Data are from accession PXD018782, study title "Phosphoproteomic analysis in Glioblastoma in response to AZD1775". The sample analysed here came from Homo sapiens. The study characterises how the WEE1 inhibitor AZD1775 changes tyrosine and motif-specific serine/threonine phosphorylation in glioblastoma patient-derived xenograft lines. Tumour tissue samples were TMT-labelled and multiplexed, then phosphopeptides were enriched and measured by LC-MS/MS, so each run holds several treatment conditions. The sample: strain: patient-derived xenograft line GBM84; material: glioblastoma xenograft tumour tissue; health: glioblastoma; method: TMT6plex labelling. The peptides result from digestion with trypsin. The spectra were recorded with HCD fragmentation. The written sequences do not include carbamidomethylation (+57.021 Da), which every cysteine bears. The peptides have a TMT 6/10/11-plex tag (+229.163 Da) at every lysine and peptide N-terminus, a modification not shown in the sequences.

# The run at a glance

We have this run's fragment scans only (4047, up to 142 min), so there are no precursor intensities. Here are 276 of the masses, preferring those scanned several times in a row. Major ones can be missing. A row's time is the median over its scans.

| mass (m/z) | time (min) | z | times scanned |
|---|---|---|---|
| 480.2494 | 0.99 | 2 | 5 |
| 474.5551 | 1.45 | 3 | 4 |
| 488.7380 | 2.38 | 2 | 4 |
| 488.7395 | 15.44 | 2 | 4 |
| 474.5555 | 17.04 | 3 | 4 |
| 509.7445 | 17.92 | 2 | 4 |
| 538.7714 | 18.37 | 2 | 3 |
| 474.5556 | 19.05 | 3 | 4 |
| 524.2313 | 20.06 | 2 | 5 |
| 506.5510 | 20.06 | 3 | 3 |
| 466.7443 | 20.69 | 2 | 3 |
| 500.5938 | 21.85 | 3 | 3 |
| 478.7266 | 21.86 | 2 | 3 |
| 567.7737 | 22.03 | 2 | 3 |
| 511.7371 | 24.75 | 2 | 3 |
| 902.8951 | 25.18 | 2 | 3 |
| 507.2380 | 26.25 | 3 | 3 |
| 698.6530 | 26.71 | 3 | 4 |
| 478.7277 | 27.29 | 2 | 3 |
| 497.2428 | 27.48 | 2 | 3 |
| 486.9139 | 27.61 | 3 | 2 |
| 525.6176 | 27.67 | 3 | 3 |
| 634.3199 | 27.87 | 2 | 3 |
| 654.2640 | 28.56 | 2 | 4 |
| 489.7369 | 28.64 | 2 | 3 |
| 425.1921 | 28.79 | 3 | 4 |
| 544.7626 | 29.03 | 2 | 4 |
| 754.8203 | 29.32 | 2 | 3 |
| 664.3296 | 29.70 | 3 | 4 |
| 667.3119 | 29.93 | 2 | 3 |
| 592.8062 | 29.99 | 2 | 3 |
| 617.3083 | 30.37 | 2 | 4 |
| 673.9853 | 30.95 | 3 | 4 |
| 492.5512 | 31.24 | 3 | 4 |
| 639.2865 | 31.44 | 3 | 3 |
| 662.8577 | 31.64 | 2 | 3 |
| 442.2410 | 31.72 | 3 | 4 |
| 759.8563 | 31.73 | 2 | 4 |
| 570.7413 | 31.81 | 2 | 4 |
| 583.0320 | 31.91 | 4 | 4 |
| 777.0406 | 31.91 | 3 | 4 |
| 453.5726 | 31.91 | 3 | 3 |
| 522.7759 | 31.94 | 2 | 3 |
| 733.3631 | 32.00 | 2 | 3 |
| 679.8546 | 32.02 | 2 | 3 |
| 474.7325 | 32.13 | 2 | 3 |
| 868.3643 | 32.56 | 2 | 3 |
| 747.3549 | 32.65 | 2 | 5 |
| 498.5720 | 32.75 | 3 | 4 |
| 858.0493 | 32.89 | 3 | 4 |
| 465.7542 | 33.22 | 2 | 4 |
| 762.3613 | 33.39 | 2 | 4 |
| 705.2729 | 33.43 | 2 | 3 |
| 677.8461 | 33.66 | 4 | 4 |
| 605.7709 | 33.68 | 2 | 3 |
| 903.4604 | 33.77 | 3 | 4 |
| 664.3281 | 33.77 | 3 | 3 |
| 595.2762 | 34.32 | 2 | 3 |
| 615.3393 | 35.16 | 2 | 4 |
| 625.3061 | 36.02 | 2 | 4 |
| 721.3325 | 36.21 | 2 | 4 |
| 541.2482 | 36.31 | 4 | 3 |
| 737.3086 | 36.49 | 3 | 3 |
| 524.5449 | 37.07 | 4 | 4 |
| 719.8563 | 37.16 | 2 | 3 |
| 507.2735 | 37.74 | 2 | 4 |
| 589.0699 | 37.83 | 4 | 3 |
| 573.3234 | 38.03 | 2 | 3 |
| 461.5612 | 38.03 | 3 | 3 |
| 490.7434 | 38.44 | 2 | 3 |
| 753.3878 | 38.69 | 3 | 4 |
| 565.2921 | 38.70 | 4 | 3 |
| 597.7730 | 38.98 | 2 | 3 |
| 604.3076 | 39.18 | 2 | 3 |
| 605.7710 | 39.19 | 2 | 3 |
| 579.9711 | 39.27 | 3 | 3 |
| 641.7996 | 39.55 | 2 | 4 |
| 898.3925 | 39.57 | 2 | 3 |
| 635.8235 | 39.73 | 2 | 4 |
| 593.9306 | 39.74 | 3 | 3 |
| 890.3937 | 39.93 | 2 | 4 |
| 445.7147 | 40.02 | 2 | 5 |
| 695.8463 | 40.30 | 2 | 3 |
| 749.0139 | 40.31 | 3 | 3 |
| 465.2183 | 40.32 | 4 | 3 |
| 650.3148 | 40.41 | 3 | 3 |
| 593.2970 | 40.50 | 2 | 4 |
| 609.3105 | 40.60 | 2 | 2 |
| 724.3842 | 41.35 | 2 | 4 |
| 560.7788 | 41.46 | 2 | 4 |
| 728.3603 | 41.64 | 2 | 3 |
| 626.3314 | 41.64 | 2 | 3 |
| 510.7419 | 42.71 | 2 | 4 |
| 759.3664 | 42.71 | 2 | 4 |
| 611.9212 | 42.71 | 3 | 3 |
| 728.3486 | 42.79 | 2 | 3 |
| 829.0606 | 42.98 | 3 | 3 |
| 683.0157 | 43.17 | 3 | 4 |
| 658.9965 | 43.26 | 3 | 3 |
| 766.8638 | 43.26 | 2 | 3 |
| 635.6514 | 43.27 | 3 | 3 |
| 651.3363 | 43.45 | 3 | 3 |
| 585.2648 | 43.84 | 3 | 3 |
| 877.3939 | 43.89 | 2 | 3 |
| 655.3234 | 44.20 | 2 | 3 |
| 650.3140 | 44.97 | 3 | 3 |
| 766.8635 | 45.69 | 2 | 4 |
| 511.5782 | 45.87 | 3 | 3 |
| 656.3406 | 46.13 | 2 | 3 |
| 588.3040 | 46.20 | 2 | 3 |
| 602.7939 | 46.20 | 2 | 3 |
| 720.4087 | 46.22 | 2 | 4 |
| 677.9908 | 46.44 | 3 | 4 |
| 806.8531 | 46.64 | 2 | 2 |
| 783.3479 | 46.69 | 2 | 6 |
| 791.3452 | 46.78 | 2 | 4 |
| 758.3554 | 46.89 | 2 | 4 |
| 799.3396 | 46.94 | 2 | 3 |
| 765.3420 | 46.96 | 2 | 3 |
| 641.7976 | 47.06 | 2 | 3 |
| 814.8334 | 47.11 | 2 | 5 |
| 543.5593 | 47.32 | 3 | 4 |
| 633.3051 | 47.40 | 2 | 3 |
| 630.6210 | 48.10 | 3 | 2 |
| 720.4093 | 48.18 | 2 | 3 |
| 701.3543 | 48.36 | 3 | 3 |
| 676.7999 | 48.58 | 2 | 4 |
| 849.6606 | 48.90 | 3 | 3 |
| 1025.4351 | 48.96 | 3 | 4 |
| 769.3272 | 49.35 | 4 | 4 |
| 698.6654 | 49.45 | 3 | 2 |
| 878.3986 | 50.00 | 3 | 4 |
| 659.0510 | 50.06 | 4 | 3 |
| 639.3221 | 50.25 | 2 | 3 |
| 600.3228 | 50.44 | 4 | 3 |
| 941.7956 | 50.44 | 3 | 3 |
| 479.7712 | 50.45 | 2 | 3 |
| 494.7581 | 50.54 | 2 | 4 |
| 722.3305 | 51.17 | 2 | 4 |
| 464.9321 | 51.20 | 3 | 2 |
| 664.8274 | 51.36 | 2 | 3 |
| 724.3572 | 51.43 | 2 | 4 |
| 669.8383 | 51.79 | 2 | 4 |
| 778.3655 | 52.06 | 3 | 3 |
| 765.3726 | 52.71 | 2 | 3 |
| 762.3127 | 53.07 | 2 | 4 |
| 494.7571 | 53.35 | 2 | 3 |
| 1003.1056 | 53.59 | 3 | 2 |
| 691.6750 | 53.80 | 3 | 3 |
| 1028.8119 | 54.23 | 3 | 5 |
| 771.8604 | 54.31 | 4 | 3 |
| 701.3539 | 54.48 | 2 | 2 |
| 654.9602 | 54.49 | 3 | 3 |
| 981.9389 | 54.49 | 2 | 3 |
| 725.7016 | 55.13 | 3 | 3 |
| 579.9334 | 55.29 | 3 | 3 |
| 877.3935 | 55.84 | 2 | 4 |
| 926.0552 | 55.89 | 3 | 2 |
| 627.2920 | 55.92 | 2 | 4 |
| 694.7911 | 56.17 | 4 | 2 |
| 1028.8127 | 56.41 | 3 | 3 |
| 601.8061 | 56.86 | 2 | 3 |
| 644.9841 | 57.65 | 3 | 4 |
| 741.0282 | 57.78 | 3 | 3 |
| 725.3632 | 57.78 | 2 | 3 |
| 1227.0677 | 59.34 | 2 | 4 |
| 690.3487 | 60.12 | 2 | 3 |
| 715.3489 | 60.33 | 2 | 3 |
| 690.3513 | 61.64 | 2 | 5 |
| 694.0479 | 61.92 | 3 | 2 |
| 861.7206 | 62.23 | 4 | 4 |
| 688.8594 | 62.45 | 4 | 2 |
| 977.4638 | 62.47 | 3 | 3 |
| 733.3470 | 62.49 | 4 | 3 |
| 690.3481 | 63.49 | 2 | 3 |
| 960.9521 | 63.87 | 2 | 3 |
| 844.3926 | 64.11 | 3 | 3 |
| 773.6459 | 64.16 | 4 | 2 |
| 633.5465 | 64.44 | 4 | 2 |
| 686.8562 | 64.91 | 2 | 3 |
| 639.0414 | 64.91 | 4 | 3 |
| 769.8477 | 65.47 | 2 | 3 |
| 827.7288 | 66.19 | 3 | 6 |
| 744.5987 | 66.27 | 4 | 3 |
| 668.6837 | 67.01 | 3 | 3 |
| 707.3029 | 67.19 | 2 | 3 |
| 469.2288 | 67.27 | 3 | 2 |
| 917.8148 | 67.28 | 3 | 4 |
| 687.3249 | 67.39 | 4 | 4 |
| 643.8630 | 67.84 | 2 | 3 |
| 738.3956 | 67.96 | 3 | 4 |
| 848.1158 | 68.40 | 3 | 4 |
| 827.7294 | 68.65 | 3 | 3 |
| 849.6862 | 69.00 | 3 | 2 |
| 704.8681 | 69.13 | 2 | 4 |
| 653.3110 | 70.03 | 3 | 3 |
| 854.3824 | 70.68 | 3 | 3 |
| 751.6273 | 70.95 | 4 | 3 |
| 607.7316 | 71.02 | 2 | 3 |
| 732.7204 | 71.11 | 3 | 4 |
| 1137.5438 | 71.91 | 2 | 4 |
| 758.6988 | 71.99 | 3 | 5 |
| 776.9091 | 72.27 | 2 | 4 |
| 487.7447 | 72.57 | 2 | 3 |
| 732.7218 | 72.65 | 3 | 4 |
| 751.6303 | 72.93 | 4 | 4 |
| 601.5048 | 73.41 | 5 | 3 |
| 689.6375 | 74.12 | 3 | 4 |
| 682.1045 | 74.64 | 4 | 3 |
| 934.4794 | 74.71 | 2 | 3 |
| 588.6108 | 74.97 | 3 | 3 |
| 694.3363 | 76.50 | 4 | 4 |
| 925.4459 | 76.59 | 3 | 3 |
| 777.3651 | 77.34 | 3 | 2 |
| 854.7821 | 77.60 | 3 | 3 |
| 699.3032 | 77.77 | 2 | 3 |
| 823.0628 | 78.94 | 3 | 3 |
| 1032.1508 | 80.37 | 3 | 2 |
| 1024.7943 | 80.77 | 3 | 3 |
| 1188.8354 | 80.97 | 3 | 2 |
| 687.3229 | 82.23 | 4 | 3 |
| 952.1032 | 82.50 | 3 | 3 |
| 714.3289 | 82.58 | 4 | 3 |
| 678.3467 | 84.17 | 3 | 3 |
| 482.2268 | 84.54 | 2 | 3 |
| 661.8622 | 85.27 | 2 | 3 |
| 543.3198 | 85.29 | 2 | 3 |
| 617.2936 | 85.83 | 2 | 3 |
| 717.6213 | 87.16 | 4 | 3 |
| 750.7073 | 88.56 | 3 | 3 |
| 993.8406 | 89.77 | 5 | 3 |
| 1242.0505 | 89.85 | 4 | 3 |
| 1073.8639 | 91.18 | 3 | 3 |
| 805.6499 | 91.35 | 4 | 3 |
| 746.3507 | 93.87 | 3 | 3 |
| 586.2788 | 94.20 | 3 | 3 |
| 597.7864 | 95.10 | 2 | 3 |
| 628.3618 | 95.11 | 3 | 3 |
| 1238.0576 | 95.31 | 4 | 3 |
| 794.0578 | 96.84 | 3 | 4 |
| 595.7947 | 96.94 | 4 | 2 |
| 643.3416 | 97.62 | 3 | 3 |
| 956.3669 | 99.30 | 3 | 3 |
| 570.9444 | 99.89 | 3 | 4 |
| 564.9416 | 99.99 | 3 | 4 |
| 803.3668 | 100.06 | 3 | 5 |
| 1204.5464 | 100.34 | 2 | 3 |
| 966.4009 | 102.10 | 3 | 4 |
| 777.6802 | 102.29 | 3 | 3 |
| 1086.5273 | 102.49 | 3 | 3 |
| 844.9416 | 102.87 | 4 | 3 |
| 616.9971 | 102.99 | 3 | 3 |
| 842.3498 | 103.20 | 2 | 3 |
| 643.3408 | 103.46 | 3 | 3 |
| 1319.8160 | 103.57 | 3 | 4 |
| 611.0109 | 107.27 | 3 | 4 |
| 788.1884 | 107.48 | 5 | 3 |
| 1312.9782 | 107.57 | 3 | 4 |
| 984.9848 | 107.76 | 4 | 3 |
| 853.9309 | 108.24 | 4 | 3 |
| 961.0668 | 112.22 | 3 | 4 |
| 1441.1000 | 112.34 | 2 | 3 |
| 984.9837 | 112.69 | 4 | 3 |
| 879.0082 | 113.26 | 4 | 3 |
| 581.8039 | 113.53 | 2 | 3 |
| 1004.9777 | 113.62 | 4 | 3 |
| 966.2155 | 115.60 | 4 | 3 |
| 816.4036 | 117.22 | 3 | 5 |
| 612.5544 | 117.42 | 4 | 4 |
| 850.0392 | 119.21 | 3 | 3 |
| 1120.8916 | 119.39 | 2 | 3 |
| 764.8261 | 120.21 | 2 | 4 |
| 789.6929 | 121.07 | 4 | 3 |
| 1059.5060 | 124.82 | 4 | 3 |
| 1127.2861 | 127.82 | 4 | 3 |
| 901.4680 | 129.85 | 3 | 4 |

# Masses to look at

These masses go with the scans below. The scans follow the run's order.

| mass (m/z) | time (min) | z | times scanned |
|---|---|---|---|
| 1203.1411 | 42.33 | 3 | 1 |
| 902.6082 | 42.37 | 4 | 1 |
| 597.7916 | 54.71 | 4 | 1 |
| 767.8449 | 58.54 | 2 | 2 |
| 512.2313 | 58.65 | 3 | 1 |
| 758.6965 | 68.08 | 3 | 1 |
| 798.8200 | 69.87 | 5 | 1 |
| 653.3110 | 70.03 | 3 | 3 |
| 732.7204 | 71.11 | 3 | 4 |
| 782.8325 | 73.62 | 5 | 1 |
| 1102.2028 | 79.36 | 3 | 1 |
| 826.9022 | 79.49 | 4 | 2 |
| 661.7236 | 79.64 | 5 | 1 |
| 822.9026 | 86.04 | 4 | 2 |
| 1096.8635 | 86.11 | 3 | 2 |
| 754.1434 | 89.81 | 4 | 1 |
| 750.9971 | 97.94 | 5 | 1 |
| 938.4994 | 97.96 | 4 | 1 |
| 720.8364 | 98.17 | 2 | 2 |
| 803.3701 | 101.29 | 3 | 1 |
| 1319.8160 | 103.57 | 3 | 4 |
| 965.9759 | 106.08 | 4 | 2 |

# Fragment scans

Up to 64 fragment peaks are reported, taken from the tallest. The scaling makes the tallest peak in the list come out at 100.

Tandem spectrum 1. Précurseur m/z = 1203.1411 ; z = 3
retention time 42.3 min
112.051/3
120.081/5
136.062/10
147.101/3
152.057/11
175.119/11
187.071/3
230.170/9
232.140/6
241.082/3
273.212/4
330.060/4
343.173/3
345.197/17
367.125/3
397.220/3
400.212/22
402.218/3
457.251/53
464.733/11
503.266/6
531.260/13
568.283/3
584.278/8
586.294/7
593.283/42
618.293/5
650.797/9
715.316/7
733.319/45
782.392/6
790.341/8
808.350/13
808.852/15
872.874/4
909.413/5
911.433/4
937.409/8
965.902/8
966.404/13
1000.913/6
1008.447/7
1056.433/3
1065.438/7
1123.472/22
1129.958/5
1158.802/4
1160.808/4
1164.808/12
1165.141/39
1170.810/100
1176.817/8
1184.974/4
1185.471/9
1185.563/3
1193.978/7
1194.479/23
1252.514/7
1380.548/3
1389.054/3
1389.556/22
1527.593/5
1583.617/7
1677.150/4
Interpreted peaks: 175.119 is y1 +R, 232.140 is y2 +G, 457.251 is y5 +PGA, 586.294 is y6 +E, 400.212 is y8^2 +GR, 464.733 is y9^2 +E, 1185.563 is y11 +QE, 593.283 is y11^2, 650.797 is y12^2 +D, 715.316 is y13^2 +E, 808.350 is y15^2 +GE, 872.874 is y16^2 +E, 965.902 is y18^2 +GE, 345.197 is b1 +D, 402.218 is b2 +G, 531.260 is b3 +E, 618.293 is b4 +S, 733.319 is b5 +D, 790.341 is b6 +G, 937.409 is b7 +F, 1008.447 is b8 +A, 1123.472 is b9 +D, 1252.514 is b10 +E, 343.173 is y4-NH3, 568.283 is y6-H2O, 782.392 is y8-NH3, 911.433 is y9-NH3, 584.278 is y11-H2O^2, 1193.978 is y22-H3PO4^2, 1389.054 is y26-H3PO4^2, 503.266 is a3, 909.413 is a7, 187.071 is internal GE, 120.081 is immonium F, 230.170 is cleaved tag, 808.852 is y15^2 iso1, 966.404 is y18^2 iso1
Candidates, best first:
#1 DGESDGFADEEES(+79.97)GEEGEEDQEEGREPGAGR, probability 99%

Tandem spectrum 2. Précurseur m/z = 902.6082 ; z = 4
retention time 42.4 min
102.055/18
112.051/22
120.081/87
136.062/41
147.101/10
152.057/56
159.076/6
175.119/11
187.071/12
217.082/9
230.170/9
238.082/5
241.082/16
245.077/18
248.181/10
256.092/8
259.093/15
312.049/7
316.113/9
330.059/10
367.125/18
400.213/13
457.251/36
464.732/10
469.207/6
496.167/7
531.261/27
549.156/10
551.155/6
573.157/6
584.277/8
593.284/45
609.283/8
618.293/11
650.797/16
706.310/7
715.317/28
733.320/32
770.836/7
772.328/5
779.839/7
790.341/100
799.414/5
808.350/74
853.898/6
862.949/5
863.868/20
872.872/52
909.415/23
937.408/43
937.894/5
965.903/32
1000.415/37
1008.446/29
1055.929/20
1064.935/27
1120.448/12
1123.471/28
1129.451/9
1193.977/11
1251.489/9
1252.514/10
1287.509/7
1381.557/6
The same neutral mass as scan 1, at another charge and at about the same time. The peaks in common include that scan's y8^2, y9^2, y11^2, y12^2, y13^2, y15^2, y16^2 and y18^2.
Interpreted peaks: 175.119 is y1 +R, 457.251 is y5, 799.414 is y8 +GRE, 400.213 is y8^2, 464.732 is y9^2 +E, 593.284 is y11^2 +QE, 650.797 is y12^2 +D, 715.317 is y13^2 +E, 779.839 is y14^2 +E, 808.350 is y15^2 +G, 872.872 is y16^2 +E, 965.903 is y18^2 +GE, 531.261 is b3 +DGE, 618.293 is b4 +S, 733.320 is b5 +D, 790.341 is b6 +G, 937.408 is b7 +F, 1008.446 is b8 +A, 1123.471 is b9 +D, 1252.514 is b10 +E, 1381.557 is b11 +E, 584.277 is y11-H2O^2, 706.310 is y13-H2O^2, 770.836 is y14-H2O^2, 863.868 is y16-H2O^2, 1000.415 is y19-H3PO4^2, 1064.935 is y20-H3PO4^2, 1129.451 is y21-H3PO4^2, 1193.977 is y22-H3PO4^2, 1251.489 is y23-H3PO4^2, 772.328 is b6-H2O, 909.415 is a7, 159.076 is internal GE-CO, 187.071 is internal GE, 217.082 is internal ES, 241.082 is internal EE-H2O, 245.077 is internal DE, 259.093 is internal EE, 316.113 is internal ADE, 102.055 is immonium E, 120.081 is immonium F, 230.170 is cleaved tag
Candidates, best first:
#1 DGESDGFADEEES(+79.97)GEEGEEDQEEGREPGAGR, probability 99%

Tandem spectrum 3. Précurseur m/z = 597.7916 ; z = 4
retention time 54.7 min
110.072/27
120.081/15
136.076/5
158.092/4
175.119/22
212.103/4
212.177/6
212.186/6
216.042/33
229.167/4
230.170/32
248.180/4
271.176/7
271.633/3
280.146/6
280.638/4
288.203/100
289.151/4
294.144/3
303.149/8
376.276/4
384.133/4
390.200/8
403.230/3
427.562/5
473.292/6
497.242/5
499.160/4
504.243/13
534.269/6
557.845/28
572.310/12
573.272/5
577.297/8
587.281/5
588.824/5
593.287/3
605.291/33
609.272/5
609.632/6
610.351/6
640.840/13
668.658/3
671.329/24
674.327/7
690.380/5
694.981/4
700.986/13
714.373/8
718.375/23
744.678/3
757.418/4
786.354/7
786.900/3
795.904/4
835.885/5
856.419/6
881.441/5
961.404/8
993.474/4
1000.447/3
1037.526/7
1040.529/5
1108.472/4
Interpreted peaks: 175.119 is y1 +R, 288.203 is y2 +L, 403.230 is y3 +D, 534.269 is y4 +M, 671.329 is y5 +H, 786.354 is y6 +D, 572.310 is y7^2 +K, 640.840 is y8^2 +H, 427.562 is y8^3, 714.373 is y9^2 +F, 835.885 is y10^2 +Y(+79.97), 390.200 is b1 +C, 504.243 is b2 +N, 605.291 is b3 +T, 718.375 is b4 +L, 961.404 is b5 +Y(+79.97), 1108.472 is b6 +F, 573.272 is b9^3 +HKD, 700.986 is b12^3 +HMD, 158.092 is y1-NH3, 271.176 is y2-NH3, 587.281 is b3-H2O, 577.297 is a3, 690.380 is a4, 593.287 is precursor-H2O^4, 384.133 is internal DHM, 473.292 is internal KD, 499.160 is internal DHMD, 610.351 is internal HKD, 757.418 is internal FHKD, 110.072 is immonium H, 120.081 is immonium F, 136.076 is immonium Y, 216.042 is immonium Y(ph), 230.170 is cleaved tag
Candidates, best first:
#1 CNTLY(+79.97)FHKDHMDLR, probability 99%

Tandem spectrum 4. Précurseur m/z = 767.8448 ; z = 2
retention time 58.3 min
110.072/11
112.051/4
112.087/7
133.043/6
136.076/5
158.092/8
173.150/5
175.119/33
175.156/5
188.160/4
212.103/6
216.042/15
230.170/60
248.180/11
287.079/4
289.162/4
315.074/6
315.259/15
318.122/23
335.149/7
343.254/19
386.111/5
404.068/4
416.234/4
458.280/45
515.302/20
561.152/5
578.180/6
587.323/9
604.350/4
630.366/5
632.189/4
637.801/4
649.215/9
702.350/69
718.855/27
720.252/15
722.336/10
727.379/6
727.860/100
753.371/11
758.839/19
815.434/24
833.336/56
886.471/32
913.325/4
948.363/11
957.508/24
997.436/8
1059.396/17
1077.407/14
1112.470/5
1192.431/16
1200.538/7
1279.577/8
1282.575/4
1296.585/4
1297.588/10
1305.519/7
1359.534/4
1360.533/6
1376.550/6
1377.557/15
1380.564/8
Interpreted peaks: 175.119 is y1 +R, 335.149 is y2 +C, 578.180 is y3 +Y(+79.97), 649.215 is y4 +A, 720.252 is y5 +A, 833.336 is y6 +L, 948.363 is y7 +D, 1077.407 is y8 +E, 1192.431 is y9 +D, 343.254 is b1 +L, 458.280 is b2 +D, 587.323 is b3 +E, 702.350 is b4 +D, 815.434 is b5 +L, 886.471 is b6 +A, 957.508 is b7 +A, 1200.538 is b8 +Y(+79.97), 158.092 is y1-NH3, 318.122 is y2-NH3, 561.152 is y3-NH3, 632.189 is y4-NH3, 1059.396 is y8-H2O, 315.259 is a1, 718.855 is precursor-H3PO4^2, 758.839 is precursor-H2O^2, 287.079 is internal AY(+79.97)-CO, 315.074 is internal AY(+79.97), 386.111 is internal AAY(+79.97), 404.068 is internal Y(+79.97)C, 112.087 is immonium R-NH3, 133.043 is immonium C(cam), 136.076 is immonium Y, 216.042 is immonium Y(ph), 230.170 is cleaved tag
Candidates, best first:
#1 LDEDLAAY(+79.97)CR, probability 99%

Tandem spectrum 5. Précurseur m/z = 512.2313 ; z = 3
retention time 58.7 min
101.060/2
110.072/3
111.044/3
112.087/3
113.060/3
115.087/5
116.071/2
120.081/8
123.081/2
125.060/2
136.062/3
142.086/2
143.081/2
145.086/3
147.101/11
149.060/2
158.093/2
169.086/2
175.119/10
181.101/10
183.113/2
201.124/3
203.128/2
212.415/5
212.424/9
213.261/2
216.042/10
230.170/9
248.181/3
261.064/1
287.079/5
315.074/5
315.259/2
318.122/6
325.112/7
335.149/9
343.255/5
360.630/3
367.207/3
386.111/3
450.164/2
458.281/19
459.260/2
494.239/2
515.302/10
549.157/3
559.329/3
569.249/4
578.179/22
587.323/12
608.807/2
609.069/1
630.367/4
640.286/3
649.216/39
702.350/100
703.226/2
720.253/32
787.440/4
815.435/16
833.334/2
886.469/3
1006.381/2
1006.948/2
Same neutral mass as scan 4, at another charge and at about the same time. Shared peaks include that scan's b5, b6, y1, y2, y3, y4, y5 and y6.
Interpreted peaks: 175.119 is y1 +R, 335.149 is y2 +C, 578.179 is y3 +Y(+79.97), 649.216 is y4 +A, 325.112 is y4^2, 720.253 is y5 +A, 360.630 is y5^2, 833.334 is y6 +L, 343.255 is b1 +L, 458.281 is b2 +D, 587.323 is b3 +E, 702.350 is b4 +D, 815.435 is b5 +L, 886.469 is b6 +A, 158.093 is y1-NH3, 318.122 is y2-NH3, 703.226 is y5-NH3, 315.259 is a1, 559.329 is a3, 787.440 is a5, 115.087 is internal AA-CO, 143.081 is internal AA, 287.079 is internal AY(+79.97)-CO, 315.074 is internal AY(+79.97), 386.111 is internal AAY(+79.97), 112.087 is immonium R-NH3, 216.042 is immonium Y(ph), 230.170 is cleaved tag
Candidates, best first:
#1 LDEDLAAY(+79.97)CR, probability 99%

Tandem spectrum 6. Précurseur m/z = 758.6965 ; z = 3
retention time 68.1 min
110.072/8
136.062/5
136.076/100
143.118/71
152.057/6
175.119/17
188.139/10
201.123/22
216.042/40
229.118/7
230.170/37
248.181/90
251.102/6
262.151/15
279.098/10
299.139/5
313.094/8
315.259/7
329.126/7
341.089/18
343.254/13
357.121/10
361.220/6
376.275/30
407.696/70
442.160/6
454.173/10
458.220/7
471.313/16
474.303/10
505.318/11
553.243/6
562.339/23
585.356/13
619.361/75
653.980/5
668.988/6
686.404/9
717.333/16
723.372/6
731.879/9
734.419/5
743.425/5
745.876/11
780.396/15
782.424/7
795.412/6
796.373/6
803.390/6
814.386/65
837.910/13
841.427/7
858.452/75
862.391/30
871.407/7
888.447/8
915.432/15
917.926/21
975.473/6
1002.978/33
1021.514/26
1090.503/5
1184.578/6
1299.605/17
Interpreted peaks: 376.275 is y1 +K, 505.318 is y2 +E, 562.339 is y3 +G, 619.361 is y4 +G, 862.391 is y5 +Y(+79.97), 975.473 is y6 +L, 1090.503 is y7 +D, 343.254 is b1 +I, 471.313 is b2 +Q, 585.356 is b3 +N, 686.404 is b4 +T, 743.425 is b5 +G, 858.452 is b6 +D, 1021.514 is b7 +Y, 1184.578 is b8 +Y, 1299.605 is b9 +D, 841.427 is b6-NH3, 315.259 is a1, 442.160 is internal DYY, 136.076 is immonium Y, 216.042 is immonium Y(ph), 230.170 is cleaved tag
Candidates, best first:
#1 IQNTGDYYDLY(+79.97)GGEK, probability 99%

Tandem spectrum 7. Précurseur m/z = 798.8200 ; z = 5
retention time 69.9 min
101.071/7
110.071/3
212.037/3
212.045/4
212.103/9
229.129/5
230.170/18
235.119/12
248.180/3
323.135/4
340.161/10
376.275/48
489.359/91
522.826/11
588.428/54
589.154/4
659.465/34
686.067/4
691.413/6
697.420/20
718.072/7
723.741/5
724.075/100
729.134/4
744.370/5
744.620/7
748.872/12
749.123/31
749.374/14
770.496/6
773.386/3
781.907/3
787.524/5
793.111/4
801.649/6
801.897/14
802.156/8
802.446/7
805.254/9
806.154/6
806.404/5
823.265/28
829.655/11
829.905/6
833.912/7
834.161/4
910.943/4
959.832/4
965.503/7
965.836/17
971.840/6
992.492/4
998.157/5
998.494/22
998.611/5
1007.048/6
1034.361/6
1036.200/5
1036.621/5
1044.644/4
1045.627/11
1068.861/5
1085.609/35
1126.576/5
Interpreted peaks: 376.275 is y1 +K, 489.359 is y2 +L, 588.428 is y3 +V, 659.465 is y4 +A, 787.524 is y5 +Q, 998.611 is y7 +PN, 910.943 is y13^2, 1044.644 is b5, 522.826 is b5^2, 1085.609 is b12^2, 724.075 is b12^3, 998.157 is b18^3, 770.496 is y5-NH3, 212.103 is internal PN, 235.119 is internal PH, 340.161 is internal PNQ, 589.154 is internal TY(+79.97)ED, 823.265 is internal PHTY(+79.97)ED, 101.071 is immonium Q, 110.071 is immonium H, 230.170 is cleaved tag
Candidates, best first:
#1 SEQLKPLKTY(+79.97)VDPHTY(+79.97)EDPNQAVLK, probability 45%
#2 SEQLKPLKT(+79.97)YVDPHTY(+79.97)EDPNQAVLK, probability 30%
#3 SEQLKPLKTY(+79.97)VDPHT(+79.97)YEDPNQAVLK, probability 5%
Positional isomers that this scan does not fully resolve.

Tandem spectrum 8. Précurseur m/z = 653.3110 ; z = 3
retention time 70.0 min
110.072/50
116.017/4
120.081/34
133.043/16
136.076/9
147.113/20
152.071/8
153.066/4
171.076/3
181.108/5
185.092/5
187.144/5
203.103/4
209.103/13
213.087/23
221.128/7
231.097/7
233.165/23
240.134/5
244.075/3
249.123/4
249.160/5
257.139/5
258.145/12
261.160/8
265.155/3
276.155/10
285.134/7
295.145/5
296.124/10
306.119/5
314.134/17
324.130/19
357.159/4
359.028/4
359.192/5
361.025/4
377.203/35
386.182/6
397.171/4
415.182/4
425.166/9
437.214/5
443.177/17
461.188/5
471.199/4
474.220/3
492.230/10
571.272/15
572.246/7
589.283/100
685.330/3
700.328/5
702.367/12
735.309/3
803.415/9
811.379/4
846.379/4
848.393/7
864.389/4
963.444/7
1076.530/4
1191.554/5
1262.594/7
Interpreted peaks: no assignments
Candidates, best first: unassigned

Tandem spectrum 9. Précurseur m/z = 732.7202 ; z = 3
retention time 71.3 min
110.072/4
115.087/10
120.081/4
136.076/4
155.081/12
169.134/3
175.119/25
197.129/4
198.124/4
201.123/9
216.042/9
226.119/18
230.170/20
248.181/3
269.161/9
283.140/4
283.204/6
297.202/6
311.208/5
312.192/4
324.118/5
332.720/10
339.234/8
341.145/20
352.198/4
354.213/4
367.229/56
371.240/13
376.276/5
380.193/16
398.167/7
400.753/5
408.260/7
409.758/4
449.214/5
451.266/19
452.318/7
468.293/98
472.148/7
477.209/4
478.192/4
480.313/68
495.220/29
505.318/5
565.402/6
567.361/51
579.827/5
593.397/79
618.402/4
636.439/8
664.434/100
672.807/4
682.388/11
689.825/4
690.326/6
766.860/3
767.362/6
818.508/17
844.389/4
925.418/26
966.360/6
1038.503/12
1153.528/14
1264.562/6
Interpreted peaks: 175.119 is y1 +R, 371.240 is y3 +PV, 468.293 is y4 +P, 567.361 is y5 +V, 682.388 is y6 +D, 925.418 is y7 +Y(+79.97), 1038.503 is y8 +I, 1153.528 is y9 +D, 689.825 is y11^2 +PQ, 766.860 is y13^2 +PG, 367.229 is b1 +H, 480.313 is b2 +L, 593.397 is b3 +L, 297.202 is b3^2, 664.434 is b4 +A, 332.720 is b4^2, 818.508 is b6 +PG, 409.758 is b6^2, 579.827 is b9^2 +PQD, 354.213 is y3-NH3, 451.266 is y4-NH3, 1264.562 is y10-NH3, 400.753 is b6-H2O^2, 339.234 is a1, 452.318 is a2, 565.402 is a3, 636.439 is a4, 155.081 is internal PG, 169.134 is internal VP-CO, 197.129 is internal VP, 198.124 is internal PQ-CO, 226.119 is internal PQ, 283.140 is internal GPQ, 341.145 is internal PQD, 380.193 is internal PGPQ, 398.167 is internal GPQD, 472.148 is internal DIY(+79.97), 495.220 is internal PGPQD, 110.072 is immonium H, 136.076 is immonium Y, 216.042 is immonium Y(ph), 230.170 is cleaved tag, 690.326 is y11^2 iso1
Candidates, best first:
#1 HLLAPGPQDIY(+79.97)DVPPVR, probability 99%

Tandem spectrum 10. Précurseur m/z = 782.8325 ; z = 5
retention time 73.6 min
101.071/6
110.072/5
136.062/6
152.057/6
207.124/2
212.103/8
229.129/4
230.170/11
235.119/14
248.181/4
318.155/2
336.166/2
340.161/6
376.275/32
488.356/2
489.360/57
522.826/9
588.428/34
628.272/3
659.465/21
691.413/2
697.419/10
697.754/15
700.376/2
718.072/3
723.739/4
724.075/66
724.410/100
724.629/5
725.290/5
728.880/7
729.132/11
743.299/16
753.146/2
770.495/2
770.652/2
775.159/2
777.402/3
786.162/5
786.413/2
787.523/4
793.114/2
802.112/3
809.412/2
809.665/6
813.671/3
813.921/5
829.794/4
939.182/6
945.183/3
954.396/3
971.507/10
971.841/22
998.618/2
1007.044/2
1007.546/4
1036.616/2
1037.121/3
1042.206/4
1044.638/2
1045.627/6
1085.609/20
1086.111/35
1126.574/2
Interpreted peaks: 376.275 is y1 +K, 489.360 is y2 +L, 588.428 is y3 +V, 659.465 is y4 +A, 787.523 is y5 +Q, 998.618 is y7 +PN, 1044.638 is b5, 522.826 is b5^2, 1085.609 is b12^2, 724.075 is b12^3, 802.112 is b14^3 +PH, 971.507 is b18^3, 770.495 is y5-NH3, 813.921 is y12-NH3^2, 207.124 is internal PH-CO, 212.103 is internal PN, 235.119 is internal PH, 318.155 is internal PHT-H2O, 336.166 is internal PHT, 340.161 is internal PNQ, 628.272 is internal PHTYE, 743.299 is internal PHTYED, 101.071 is immonium Q, 110.072 is immonium H, 230.170 is cleaved tag, 724.410 is b12^3 iso1, 971.841 is b18^3 iso1, 1086.111 is b12^2 iso1
Candidates, best first:
#1 SEQLKPLKTY(+79.97)VDPHTYEDPNQAVLK, probability 50%
#2 SEQLKPLKTYVDPHTY(+79.97)EDPNQAVLK, probability 25%
#3 SEQLKPLKT(+79.97)YVDPHTYEDPNQAVLK, probability 10%
Positional isomers that this scan does not fully resolve.

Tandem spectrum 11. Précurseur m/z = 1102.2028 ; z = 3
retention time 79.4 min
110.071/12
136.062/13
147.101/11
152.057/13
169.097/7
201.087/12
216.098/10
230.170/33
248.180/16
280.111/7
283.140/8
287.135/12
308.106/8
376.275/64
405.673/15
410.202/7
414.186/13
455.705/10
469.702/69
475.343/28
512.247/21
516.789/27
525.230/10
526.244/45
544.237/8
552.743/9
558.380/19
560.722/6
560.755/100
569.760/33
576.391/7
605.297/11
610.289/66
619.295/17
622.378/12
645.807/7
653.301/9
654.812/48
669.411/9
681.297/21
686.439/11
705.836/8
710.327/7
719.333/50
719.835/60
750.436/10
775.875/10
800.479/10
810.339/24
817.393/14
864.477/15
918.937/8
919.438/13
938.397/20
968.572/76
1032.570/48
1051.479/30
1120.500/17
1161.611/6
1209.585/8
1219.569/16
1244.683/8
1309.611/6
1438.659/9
Interpreted peaks: 376.275 is y1 +K, 475.343 is y2 +V, 622.378 is y3 +M(+15.99), 750.436 is y4 +Q, 864.477 is y5 +N, 1032.570 is y7 +PA, 516.789 is y7^2, 1161.611 is y8 +E, 544.237 is b2 +AY(+79.97), 681.297 is b3 +H, 810.339 is b4 +E, 405.673 is b4^2, 938.397 is b5 +Q, 469.702 is b5^2, 1051.479 is b6 +L, 526.244 is b6^2, 569.760 is b7^2 +S, 619.295 is b8^2 +V, 654.812 is b9^2 +A, 719.333 is b10^2 +E, 775.875 is b11^2 +I, 918.937 is b14^2 +TNA, 558.380 is y3-CH4SO, 686.439 is y4-CH4SO, 800.479 is y5-CH4SO, 968.572 is y7-CH4SO, 1244.683 is y9-CH4SO, 1120.500 is b7-H2O, 560.755 is b7-H2O^2, 1219.569 is b8-H2O, 610.289 is b8-H2O^2, 645.807 is b9-H2O^2, 710.327 is b10-H2O^2, 817.393 is b12-H2O^2, 653.301 is a3, 169.097 is internal PA, 201.087 is internal AE, 216.098 is internal TN, 280.111 is internal CF-CO, 283.140 is internal PAN, 287.135 is internal TNA, 308.106 is internal CF, 110.071 is immonium H, 230.170 is cleaved tag, 719.835 is b10^2 iso1, 919.438 is b14^2 iso1
Candidates, best first:
#1 AY(+79.97)HEQLSVAEITNACFEPANQM(+15.99)VK, probability 99%

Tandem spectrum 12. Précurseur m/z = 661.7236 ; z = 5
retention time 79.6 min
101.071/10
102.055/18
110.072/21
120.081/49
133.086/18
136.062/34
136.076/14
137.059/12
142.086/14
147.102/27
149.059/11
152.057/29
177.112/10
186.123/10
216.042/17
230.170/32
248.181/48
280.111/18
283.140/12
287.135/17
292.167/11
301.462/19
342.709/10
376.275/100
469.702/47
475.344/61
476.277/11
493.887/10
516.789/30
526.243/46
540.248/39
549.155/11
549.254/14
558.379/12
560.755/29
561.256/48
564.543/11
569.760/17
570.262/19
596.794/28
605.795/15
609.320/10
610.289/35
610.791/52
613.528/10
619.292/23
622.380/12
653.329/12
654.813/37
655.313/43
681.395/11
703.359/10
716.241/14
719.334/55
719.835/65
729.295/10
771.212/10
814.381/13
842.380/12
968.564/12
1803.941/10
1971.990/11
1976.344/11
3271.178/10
Same neutral mass as scan 11, at another charge and at about the same time. Recurring here: that scan's b7^2, b8^2, b9^2, b10^2, y1, y2, y3 and y7^2.
Interpreted peaks: 376.275 is y1 +K, 475.344 is y2 +V, 622.380 is y3 +M(+15.99), 516.789 is y7^2, 469.702 is b5^2, 526.243 is b6^2 +L, 569.760 is b7^2 +S, 619.292 is b8^2 +V, 654.813 is b9^2 +A, 719.334 is b10^2 +E, 558.379 is y3-CH4SO, 560.755 is b7-H2O^2, 610.289 is b8-H2O^2, 283.140 is internal PAN, 287.135 is internal TNA, 101.071 is immonium Q, 102.055 is immonium E, 110.072 is immonium H, 120.081 is immonium F, 136.076 is immonium Y, 216.042 is immonium Y(ph), 230.170 is cleaved tag, 570.262 is b7^2 iso1, 610.791 is b8-H2O^2 iso1, 655.313 is b9^2 iso1, 719.835 is b10^2 iso1
Candidates, best first:
#1 AY(+79.97)HEQLSVAEITNACFEPANQM(+15.99)VK, probability 90%

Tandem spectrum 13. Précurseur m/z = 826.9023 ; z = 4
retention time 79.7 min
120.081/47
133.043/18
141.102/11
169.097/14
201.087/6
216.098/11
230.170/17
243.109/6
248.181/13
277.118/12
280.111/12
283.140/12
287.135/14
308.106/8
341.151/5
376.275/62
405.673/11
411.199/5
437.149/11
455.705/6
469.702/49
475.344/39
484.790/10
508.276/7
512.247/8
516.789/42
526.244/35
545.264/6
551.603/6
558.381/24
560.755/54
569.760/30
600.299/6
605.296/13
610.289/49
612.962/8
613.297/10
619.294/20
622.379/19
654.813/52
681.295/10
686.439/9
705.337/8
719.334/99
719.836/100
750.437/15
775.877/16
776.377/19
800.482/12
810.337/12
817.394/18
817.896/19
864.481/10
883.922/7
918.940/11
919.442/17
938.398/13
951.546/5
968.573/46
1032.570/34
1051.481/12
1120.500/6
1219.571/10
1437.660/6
The same neutral mass as scan 12, at another charge and at about the same time. Shared peaks include scan 12's b7^2, b8^2, b9^2, b10^2, y1, y2, y3 and y7^2.
Interpreted peaks: 376.275 is y1 +K, 475.344 is y2 +V, 622.379 is y3 +M(+15.99), 750.437 is y4 +Q, 864.481 is y5 +N, 1032.570 is y7 +PA, 516.789 is y7^2, 681.295 is b3 +AY(+79.97)H, 341.151 is b3^2, 810.337 is b4 +E, 405.673 is b4^2, 938.398 is b5 +Q, 469.702 is b5^2, 1051.481 is b6 +L, 526.244 is b6^2, 569.760 is b7^2 +S, 619.294 is b8^2 +V, 654.813 is b9^2 +A, 1437.660 is b10 +E, 719.334 is b10^2, 775.877 is b11^2 +I, 918.940 is b14^2 +TNA, 558.381 is y3-CH4SO, 686.439 is y4-CH4SO, 800.482 is y5-CH4SO, 968.573 is y7-CH4SO, 484.790 is y7-CH4SO^2, 508.276 is y7-NH3^2, 1120.500 is b7-H2O, 560.755 is b7-H2O^2, 1219.571 is b8-H2O, 610.289 is b8-H2O^2, 817.394 is b12-H2O^2, 141.102 is internal PA-CO, 169.097 is internal PA, 201.087 is internal AE, 216.098 is internal TN, 243.109 is internal NQ, 277.118 is internal FE, 280.111 is internal CF-CO, 283.140 is internal PAN, 287.135 is internal TNA, 308.106 is internal CF, 411.199 is internal PANQ, 437.149 is internal CFE, 120.081 is immonium F, 133.043 is immonium C(cam), 230.170 is cleaved tag, 719.836 is b10^2 iso1, 776.377 is b11^2 iso1, 817.896 is b12-H2O^2 iso1, 919.442 is b14^2 iso1
Candidates, best first:
#1 AY(+79.97)HEQLSVAEITNACFEPANQM(+15.99)VK, probability 99%

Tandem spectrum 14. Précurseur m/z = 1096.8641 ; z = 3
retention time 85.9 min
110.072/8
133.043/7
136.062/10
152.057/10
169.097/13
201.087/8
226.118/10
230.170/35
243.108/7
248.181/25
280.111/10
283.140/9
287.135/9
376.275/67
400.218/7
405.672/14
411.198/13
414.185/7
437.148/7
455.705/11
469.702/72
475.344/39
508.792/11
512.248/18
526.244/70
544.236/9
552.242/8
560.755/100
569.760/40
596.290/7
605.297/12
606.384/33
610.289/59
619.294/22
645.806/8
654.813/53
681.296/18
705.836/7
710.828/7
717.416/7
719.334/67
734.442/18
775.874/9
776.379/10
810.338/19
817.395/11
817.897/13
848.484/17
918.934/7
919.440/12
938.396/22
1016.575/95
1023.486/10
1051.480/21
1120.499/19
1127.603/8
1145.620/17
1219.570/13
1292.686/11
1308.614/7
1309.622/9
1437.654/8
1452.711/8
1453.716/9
Compared with scan 13, this peptide measures about 16.01 Da lighter. Shared peaks include that scan's b8^2, b9^2, b10, b10^2, b11^2, b14^2, y1 and y2. Shifted by that mass, divided by the ion's charge: that scan's y3 to 606.384, y4 to 734.442, y5 to 848.484, y7 to 1016.575, y7^2 to 508.792.
Interpreted peaks: 376.275 is y1 +K, 475.344 is y2 +V, 606.384 is y3 +M, 734.442 is y4 +Q, 848.484 is y5 +N, 1016.575 is y7 +PA, 508.792 is y7^2, 1145.620 is y8 +E, 1292.686 is y9 +F, 1452.711 is y10 +C, 544.236 is b2 +AY(+79.97), 681.296 is b3 +H, 810.338 is b4 +E, 405.672 is b4^2, 938.396 is b5 +Q, 469.702 is b5^2, 1051.480 is b6 +L, 526.244 is b6^2, 569.760 is b7^2 +S, 619.294 is b8^2 +V, 1308.614 is b9 +A, 654.813 is b9^2, 1437.654 is b10 +E, 719.334 is b10^2, 775.874 is b11^2 +I, 918.934 is b14^2 +TNA, 717.416 is y4-NH3, 1127.603 is y8-H2O, 1120.499 is b7-H2O, 560.755 is b7-H2O^2, 1219.570 is b8-H2O, 610.289 is b8-H2O^2, 645.806 is b9-H2O^2, 710.828 is b10-NH3^2, 817.395 is b12-H2O^2, 1023.486 is a6, 169.097 is internal PA, 201.087 is internal AE, 243.108 is internal NQ, 283.140 is internal PAN, 287.135 is internal TNA, 400.218 is internal ITNA, 411.198 is internal PANQ, 437.148 is internal CFE, 110.072 is immonium H, 133.043 is immonium C(cam), 230.170 is cleaved tag, 776.379 is b11^2 iso1, 817.897 is b12-H2O^2 iso1, 919.440 is b14^2 iso1, 1309.622 is b9 iso1, 1453.716 is y10 iso1
Candidates, best first:
#1 AY(+79.97)HEQLSVAEITNACFEPANQMVK, probability 99%

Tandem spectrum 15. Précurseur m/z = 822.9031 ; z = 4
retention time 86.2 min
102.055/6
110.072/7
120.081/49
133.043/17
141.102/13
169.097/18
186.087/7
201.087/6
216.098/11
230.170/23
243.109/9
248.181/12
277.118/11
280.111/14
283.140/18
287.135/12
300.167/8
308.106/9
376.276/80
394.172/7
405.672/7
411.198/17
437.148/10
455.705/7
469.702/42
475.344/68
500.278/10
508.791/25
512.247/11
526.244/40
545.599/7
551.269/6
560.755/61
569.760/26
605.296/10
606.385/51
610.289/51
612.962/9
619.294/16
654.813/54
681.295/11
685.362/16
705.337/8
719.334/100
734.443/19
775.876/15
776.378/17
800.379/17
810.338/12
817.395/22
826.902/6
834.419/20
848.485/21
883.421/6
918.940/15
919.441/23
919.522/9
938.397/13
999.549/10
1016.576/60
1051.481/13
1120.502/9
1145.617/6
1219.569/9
Same neutral mass as scan 14, at another charge and at about the same time. Shared peaks include that scan's y1, y2, y3, y4, y5, y7, y7^2 and y8.
Interpreted peaks: 376.276 is y1 +K, 475.344 is y2 +V, 606.385 is y3 +M, 734.443 is y4 +Q, 848.485 is y5 +N, 919.522 is y6 +A, 1016.576 is y7 +P, 508.791 is y7^2, 1145.617 is y8 +E, 681.295 is b3 +AY(+79.97)H, 810.338 is b4 +E, 405.672 is b4^2, 938.397 is b5 +Q, 469.702 is b5^2, 1051.481 is b6 +L, 526.244 is b6^2, 569.760 is b7^2 +S, 619.294 is b8^2 +V, 654.813 is b9^2 +A, 719.334 is b10^2 +E, 775.876 is b11^2 +I, 883.421 is b13^2 +TN, 918.940 is b14^2 +A, 999.549 is y7-NH3, 500.278 is y7-NH3^2, 1120.502 is b7-H2O, 560.755 is b7-H2O^2, 1219.569 is b8-H2O, 610.289 is b8-H2O^2, 817.395 is b12-H2O^2, 141.102 is internal PA-CO, 169.097 is internal PA, 186.087 is internal NA, 201.087 is internal AE, 216.098 is internal TN, 243.109 is internal NQ, 277.118 is internal FE, 280.111 is internal CF-CO, 283.140 is internal PAN, 287.135 is internal TNA, 308.106 is internal CF, 411.198 is internal PANQ, 437.148 is internal CFE, 102.055 is immonium E, 110.072 is immonium H, 120.081 is immonium F, 133.043 is immonium C(cam), 230.170 is cleaved tag, 776.378 is b11^2 iso1, 919.441 is b14^2 iso1
Candidates, best first:
#1 AY(+79.97)HEQLSVAEITNACFEPANQMVK, probability 99%

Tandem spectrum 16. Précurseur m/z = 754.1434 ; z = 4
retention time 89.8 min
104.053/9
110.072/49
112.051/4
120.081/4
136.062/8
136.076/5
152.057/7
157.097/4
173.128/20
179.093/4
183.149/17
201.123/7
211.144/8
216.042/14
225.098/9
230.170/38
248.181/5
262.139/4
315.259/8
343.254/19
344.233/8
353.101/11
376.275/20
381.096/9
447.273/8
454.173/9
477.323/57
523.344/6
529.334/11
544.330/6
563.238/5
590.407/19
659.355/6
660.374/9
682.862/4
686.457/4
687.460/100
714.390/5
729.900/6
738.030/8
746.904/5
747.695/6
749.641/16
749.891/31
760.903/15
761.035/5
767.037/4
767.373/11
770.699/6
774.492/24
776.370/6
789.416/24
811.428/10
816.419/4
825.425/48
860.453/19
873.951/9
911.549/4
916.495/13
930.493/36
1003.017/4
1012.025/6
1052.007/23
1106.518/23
Interpreted peaks: 376.275 is y1 +K, 477.323 is y2 +T, 590.407 is y3 +I, 687.460 is y4 +P, 344.233 is y4^2, 774.492 is y5 +S, 911.549 is y6 +H, 682.862 is y9^2 +PIY(+79.97), 343.254 is b1 +L, 529.334 is b2 +W, 660.374 is b3 +M, 789.416 is b4 +E, 860.453 is b5 +A, 1106.518 is b7 +MD, 760.903 is b9^2 +GK, 825.425 is b10^2 +E, 873.951 is b11^2 +P, 930.493 is b12^2 +I, 1052.007 is b13^2 +Y(+79.97), 776.370 is b15^3 +HS, 447.273 is y6-H2O^2, 816.419 is b10-H2O^2, 315.259 is a1, 749.641 is precursor-H2O^4, 749.891 is precursor-NH3^4, 183.149 is internal PI-CO, 211.144 is internal PI, 225.098 is internal HS, 353.101 is internal Y(+79.97)H-CO, 381.096 is internal Y(+79.97)H, 454.173 is internal PIY(+79.97), 544.330 is internal GKE, 659.355 is internal DGKE, 104.053 is immonium M, 110.072 is immonium H, 136.076 is immonium Y, 216.042 is immonium Y(ph), 230.170 is cleaved tag
Candidates, best first:
#1 LWMEAMDGKEPIY(+79.97)HSPITK, probability 99%

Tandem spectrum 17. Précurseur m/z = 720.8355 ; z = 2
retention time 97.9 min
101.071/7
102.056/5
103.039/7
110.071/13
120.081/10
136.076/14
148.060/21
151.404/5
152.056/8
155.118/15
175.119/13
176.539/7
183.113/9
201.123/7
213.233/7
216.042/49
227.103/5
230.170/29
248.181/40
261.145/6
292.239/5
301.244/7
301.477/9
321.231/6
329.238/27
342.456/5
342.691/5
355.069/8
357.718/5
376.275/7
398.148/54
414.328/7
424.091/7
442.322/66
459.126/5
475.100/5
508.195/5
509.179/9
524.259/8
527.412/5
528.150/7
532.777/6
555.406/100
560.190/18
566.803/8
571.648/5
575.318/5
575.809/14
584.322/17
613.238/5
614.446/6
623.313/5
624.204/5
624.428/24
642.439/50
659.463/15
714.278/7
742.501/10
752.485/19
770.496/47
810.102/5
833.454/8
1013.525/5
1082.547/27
Interpreted peaks: 148.060 is y1 +E, 261.145 is y2 +L, 329.238 is b1 +V, 442.322 is b2 +L, 555.406 is b3 +L, 642.439 is b4 +S, 770.496 is b5 +Q, 1013.525 is b6 +Y(+79.97), 624.428 is b4-H2O, 752.485 is b5-H2O, 1082.547 is b7-H3PO4, 301.244 is a1, 414.328 is a2, 527.412 is a3, 614.446 is a4, 742.501 is a5, 183.113 is internal LS-H2O, 201.123 is internal LS, 459.126 is internal SQY(+79.97), 101.071 is immonium Q, 102.056 is immonium E, 136.076 is immonium Y, 216.042 is immonium Y(ph), 230.170 is cleaved tag
Candidates, best first:
#1 VLLSQY(+79.97)S(+79.97)LE, probability 99%

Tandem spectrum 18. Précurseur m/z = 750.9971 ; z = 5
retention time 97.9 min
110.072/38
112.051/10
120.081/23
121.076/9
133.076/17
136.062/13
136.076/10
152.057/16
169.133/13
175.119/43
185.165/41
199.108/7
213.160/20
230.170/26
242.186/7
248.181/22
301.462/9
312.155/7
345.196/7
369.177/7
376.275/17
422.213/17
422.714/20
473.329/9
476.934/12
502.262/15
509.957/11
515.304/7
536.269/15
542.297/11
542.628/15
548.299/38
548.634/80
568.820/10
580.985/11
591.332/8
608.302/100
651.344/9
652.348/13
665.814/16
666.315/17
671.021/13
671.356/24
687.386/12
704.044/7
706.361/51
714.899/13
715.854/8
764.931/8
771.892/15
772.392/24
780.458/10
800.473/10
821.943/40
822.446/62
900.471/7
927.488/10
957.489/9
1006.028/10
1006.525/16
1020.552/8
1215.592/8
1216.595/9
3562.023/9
Interpreted peaks: 175.119 is y1 +R, 502.262 is y5^2, 1215.592 is y7 +PD, 608.302 is y7^2, 665.814 is y8^2 +D, 771.892 is y10^2 +LV, 1006.525 is y15^2, 345.196 is b1 +D, 591.332 is b3 +FV, 706.361 is b4 +D, 422.213 is b5^2 +H, 536.269 is b7^2 +LD, 714.899 is b8^2 +K, 476.934 is b8^3, 509.957 is b9^3 +V, 821.943 is b10^2 +D, 548.299 is b10^3, 1006.028 is b14^2, 671.021 is b14^3, 704.044 is b15^3 +V, 185.165 is internal VL-CO, 213.160 is internal VL, 312.155 is internal VDP, 369.177 is internal PVDG, 687.386 is internal DKVD, 110.072 is immonium H, 120.081 is immonium F, 136.076 is immonium Y, 230.170 is cleaved tag, 666.315 is y8^2 iso1, 671.356 is b14^3 iso1, 772.392 is y10^2 iso1, 822.446 is b10^2 iso1, 1216.595 is y7 iso1
Candidates, best first:
#1 DFVDHLDKVDPVDGVVLVDPDY(+79.97)LKDR, probability 99%

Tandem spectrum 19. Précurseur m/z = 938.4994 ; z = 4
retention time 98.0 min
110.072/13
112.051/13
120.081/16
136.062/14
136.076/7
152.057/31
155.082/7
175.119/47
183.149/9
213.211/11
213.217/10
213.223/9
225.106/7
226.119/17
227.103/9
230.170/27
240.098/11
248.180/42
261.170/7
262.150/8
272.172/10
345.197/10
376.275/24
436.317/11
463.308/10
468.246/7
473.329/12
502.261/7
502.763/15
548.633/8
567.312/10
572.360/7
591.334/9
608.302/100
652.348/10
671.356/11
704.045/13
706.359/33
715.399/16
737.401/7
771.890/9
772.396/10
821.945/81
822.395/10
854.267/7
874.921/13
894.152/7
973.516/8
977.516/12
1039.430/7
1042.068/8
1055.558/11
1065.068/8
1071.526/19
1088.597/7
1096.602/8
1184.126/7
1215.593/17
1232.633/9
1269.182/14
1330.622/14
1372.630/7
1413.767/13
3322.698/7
Same neutral mass as scan 18, in a different charge state and at about the same time. Shared peaks include that scan's b4, b10^2, b15^3, y1, y5^2, y7, y7^2 and y10^2.
Interpreted peaks: 175.119 is y1 +R, 502.261 is y5^2, 1215.593 is y7 +PD, 608.302 is y7^2, 1330.622 is y8 +D, 771.890 is y10^2 +LV, 894.152 is y19^3, 345.197 is b1 +D, 591.334 is b3 +FV, 706.359 is b4 +D, 1071.526 is b7 +HLD, 821.945 is b10^2 +KVD, 977.516 is b13^2 +PVD, 1055.558 is b15^2 +GV, 704.045 is b15^3, 468.246 is internal PVDGV, 567.312 is internal PVDGVV, 572.360 is internal DKV, 110.072 is immonium H, 120.081 is immonium F, 136.076 is immonium Y, 230.170 is cleaved tag, 772.396 is y10^2 iso1
Candidates, best first:
#1 DFVDHLDKVDPVDGVVLVDPDY(+79.97)LKDR, probability 99%

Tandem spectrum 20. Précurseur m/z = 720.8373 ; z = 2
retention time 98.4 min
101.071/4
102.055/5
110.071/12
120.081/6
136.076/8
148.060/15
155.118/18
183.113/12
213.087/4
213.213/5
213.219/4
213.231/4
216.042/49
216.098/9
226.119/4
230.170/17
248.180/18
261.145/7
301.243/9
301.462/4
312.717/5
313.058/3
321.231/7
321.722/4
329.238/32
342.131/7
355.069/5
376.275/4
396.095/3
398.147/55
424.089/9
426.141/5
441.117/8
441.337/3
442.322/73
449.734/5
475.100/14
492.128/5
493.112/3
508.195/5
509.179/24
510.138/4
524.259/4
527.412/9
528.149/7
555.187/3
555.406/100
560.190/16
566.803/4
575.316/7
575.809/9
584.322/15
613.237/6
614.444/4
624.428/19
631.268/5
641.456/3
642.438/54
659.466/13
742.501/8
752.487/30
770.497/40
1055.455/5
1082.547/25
The same precursor as scan 17. The peaks in common include scan 17's b1, b2, b3, b4, b5, y1 and y2.
Interpreted peaks: 148.060 is y1 +E, 261.145 is y2 +L, 329.238 is b1 +V, 442.322 is b2 +L, 555.406 is b3 +L, 642.438 is b4 +S, 770.497 is b5 +Q, 624.428 is b4-H2O, 752.487 is b5-H2O, 1082.547 is b7-H3PO4, 301.243 is a1, 527.412 is a3, 614.444 is a4, 742.501 is a5, 216.098 is internal SQ, 101.071 is immonium Q, 102.055 is immonium E, 136.076 is immonium Y, 216.042 is immonium Y(ph), 230.170 is cleaved tag
Candidates, best first:
#1 VLLSQY(+79.97)S(+79.97)LE, probability 99%

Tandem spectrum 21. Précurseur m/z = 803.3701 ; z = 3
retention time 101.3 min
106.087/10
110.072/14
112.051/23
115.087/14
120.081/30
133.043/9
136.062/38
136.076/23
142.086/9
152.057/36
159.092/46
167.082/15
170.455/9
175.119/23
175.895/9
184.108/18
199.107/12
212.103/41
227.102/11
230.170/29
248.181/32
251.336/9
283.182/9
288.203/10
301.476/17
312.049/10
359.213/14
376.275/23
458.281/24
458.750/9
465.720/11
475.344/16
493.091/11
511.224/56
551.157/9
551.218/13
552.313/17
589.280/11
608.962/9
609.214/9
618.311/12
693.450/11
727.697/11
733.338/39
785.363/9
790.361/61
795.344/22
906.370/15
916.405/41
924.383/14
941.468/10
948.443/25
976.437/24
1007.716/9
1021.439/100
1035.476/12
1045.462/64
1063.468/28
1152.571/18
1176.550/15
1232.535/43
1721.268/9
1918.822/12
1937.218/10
Interpreted peaks: 175.119 is y1 +R, 288.203 is y2 +L, 552.313 is y4 +YT, 795.344 is y5 +Y(+79.97), 924.383 is y6 +E, 1021.439 is y7 +P, 511.224 is y7^2, 1232.535 is y9 +PN, 359.213 is b1 +E, 458.281 is b2 +V, 618.311 is b3 +C, 733.338 is b4 +D, 790.361 is b5 +G, 976.437 is b6 +W, 1063.468 is b7 +S, 1176.550 is b8 +L, 906.370 is y6-H2O, 1045.462 is b7-H2O, 948.443 is a6, 1035.476 is a7, 184.108 is internal PN-CO, 199.107 is internal PE-CO, 212.103 is internal PN, 227.102 is internal PE, 133.043 is immonium C(cam), 136.076 is immonium Y, 159.092 is immonium W, 230.170 is cleaved tag
Candidates, best first:
#1 EVCDGWSLPNPEY(+79.97)YTLR, probability 95%

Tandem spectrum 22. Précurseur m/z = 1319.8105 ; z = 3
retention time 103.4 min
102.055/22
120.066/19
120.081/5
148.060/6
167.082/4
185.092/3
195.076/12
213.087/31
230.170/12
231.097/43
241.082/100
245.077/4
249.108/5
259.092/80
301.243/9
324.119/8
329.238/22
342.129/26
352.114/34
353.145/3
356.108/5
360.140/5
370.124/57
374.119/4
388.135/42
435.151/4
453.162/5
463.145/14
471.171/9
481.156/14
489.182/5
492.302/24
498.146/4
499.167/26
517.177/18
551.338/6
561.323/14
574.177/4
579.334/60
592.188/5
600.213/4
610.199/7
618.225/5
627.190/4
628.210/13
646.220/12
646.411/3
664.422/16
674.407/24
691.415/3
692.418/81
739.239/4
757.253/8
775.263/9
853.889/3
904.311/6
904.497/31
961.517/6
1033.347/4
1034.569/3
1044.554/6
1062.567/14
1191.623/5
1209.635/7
Interpreted peaks: 120.066 is y1 +T, 249.108 is y2 +E, 329.238 is b1 +V, 492.302 is b2 +Y, 579.334 is b3 +S, 692.418 is b4 +L, 904.497 is b6 +PD, 961.517 is b7 +G, 1062.567 is b8 +T, 1209.635 is b9 +F, 102.055 is y1-H2O, 231.097 is y2-H2O, 360.140 is y3-H2O, 489.182 is y4-H2O, 618.225 is y5-H2O, 561.323 is b3-H2O, 674.407 is b4-H2O, 1044.554 is b8-H2O, 1191.623 is b9-H2O, 301.243 is a1, 551.338 is a3, 664.422 is a4, 1034.569 is a8, 356.108 is internal EDE-H2O, 370.124 is internal EEE-H2O, 374.119 is internal EDE, 388.135 is internal EEE, 517.177 is internal EEEE, 120.081 is immonium F, 230.170 is cleaved tag
Candidates, best first:
#1 VYSLPDGTFS(+79.97)S(+79.97)DEDEEEEEEEEEEEEEEET, probability 65%
#2 VYSLPDGTFSS(+79.97)DEDEEEEEEEEEEEEEEET(+79.97), probability 10%
#3 VYSLPDGTFS(+79.97)SDEDEEEEEEEEEEEEEEET(+79.97), probability 10%
Positional isomers that this scan does not fully resolve.

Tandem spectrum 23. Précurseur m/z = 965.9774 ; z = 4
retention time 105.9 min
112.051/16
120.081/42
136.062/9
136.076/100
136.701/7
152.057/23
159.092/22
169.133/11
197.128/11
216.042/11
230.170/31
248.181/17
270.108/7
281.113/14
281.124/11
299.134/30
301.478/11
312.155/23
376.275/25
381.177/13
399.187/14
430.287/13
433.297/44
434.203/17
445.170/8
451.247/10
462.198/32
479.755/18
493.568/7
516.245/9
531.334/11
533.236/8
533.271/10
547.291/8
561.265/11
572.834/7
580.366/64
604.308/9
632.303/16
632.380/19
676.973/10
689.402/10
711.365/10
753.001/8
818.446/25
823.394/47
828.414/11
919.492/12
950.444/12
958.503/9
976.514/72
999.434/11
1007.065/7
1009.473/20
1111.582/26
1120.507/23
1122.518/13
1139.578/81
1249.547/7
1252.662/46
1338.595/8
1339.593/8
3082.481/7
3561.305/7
Interpreted peaks: 376.275 is y1 +K, 433.297 is y2 +G, 580.366 is y3 +F, 823.394 is y4 +Y(+79.97), 1009.473 is y5 +W, 1338.595 is y8 +AEE, 430.287 is b2 +SL, 531.334 is b3 +T, 632.380 is b4 +T, 689.402 is b5 +G, 818.446 is b6 +E, 919.492 is b7 +T, 976.514 is b8 +G, 1139.578 is b9 +Y, 1252.662 is b10 +I, 1120.507 is y6-H2O, 1249.547 is y7-H2O, 958.503 is b8-H2O, 1111.582 is a9, 169.133 is internal PV-CO, 197.128 is internal PV, 281.124 is internal PSN-H2O, 299.134 is internal PSN, 312.155 is internal PVD, 399.187 is internal PVDS, 445.170 is internal EEW, 462.198 is internal PSNY, 561.265 is internal PSNYV, 632.303 is internal PSNYVA, 120.081 is immonium F, 136.076 is immonium Y, 159.092 is immonium W, 216.042 is immonium Y(ph), 230.170 is cleaved tag, 1339.593 is y8 iso1
Candidates, best first:
#1 SLTTGETGYIPSNYVAPVDSIQAEEWY(+79.97)FGK, probability 99%

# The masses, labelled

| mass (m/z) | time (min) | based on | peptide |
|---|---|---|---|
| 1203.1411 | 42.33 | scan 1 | DGESDGFADEEES(+79.97)GEEGEEDQEEGREPGAGR |
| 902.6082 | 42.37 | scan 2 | DGESDGFADEEES(+79.97)GEEGEEDQEEGREPGAGR |
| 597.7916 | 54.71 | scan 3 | CNTLY(+79.97)FHKDHMDLR |
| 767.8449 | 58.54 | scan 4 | LDEDLAAY(+79.97)CR |
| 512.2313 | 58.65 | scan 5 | LDEDLAAY(+79.97)CR |
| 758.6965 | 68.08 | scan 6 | IQNTGDYYDLY(+79.97)GGEK |
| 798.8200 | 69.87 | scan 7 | SEQLKPLKTY(+79.97)VDPHTY(+79.97)EDPNQAVLK (site uncertain) |
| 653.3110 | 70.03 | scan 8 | unknown |
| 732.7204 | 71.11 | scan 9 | HLLAPGPQDIY(+79.97)DVPPVR |
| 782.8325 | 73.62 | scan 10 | SEQLKPLKTY(+79.97)VDPHTYEDPNQAVLK (site uncertain) |
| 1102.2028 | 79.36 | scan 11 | AY(+79.97)HEQLSVAEITNACFEPANQM(+15.99)VK |
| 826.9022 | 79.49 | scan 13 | AY(+79.97)HEQLSVAEITNACFEPANQM(+15.99)VK |
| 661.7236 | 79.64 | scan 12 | AY(+79.97)HEQLSVAEITNACFEPANQM(+15.99)VK |
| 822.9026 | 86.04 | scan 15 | AY(+79.97)HEQLSVAEITNACFEPANQMVK |
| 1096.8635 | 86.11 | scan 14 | AY(+79.97)HEQLSVAEITNACFEPANQMVK |
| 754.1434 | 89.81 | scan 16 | LWMEAMDGKEPIY(+79.97)HSPITK |
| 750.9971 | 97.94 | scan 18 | DFVDHLDKVDPVDGVVLVDPDY(+79.97)LKDR |
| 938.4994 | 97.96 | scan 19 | DFVDHLDKVDPVDGVVLVDPDY(+79.97)LKDR |
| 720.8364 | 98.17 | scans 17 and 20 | VLLSQY(+79.97)S(+79.97)LE |
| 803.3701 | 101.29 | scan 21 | EVCDGWSLPNPEY(+79.97)YTLR |
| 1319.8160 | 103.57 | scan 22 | VYSLPDGTFS(+79.97)S(+79.97)DEDEEEEEEEEEEEEEEET (site uncertain) |
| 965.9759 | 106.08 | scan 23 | SLTTGETGYIPSNYVAPVDSIQAEEWY(+79.97)FGK |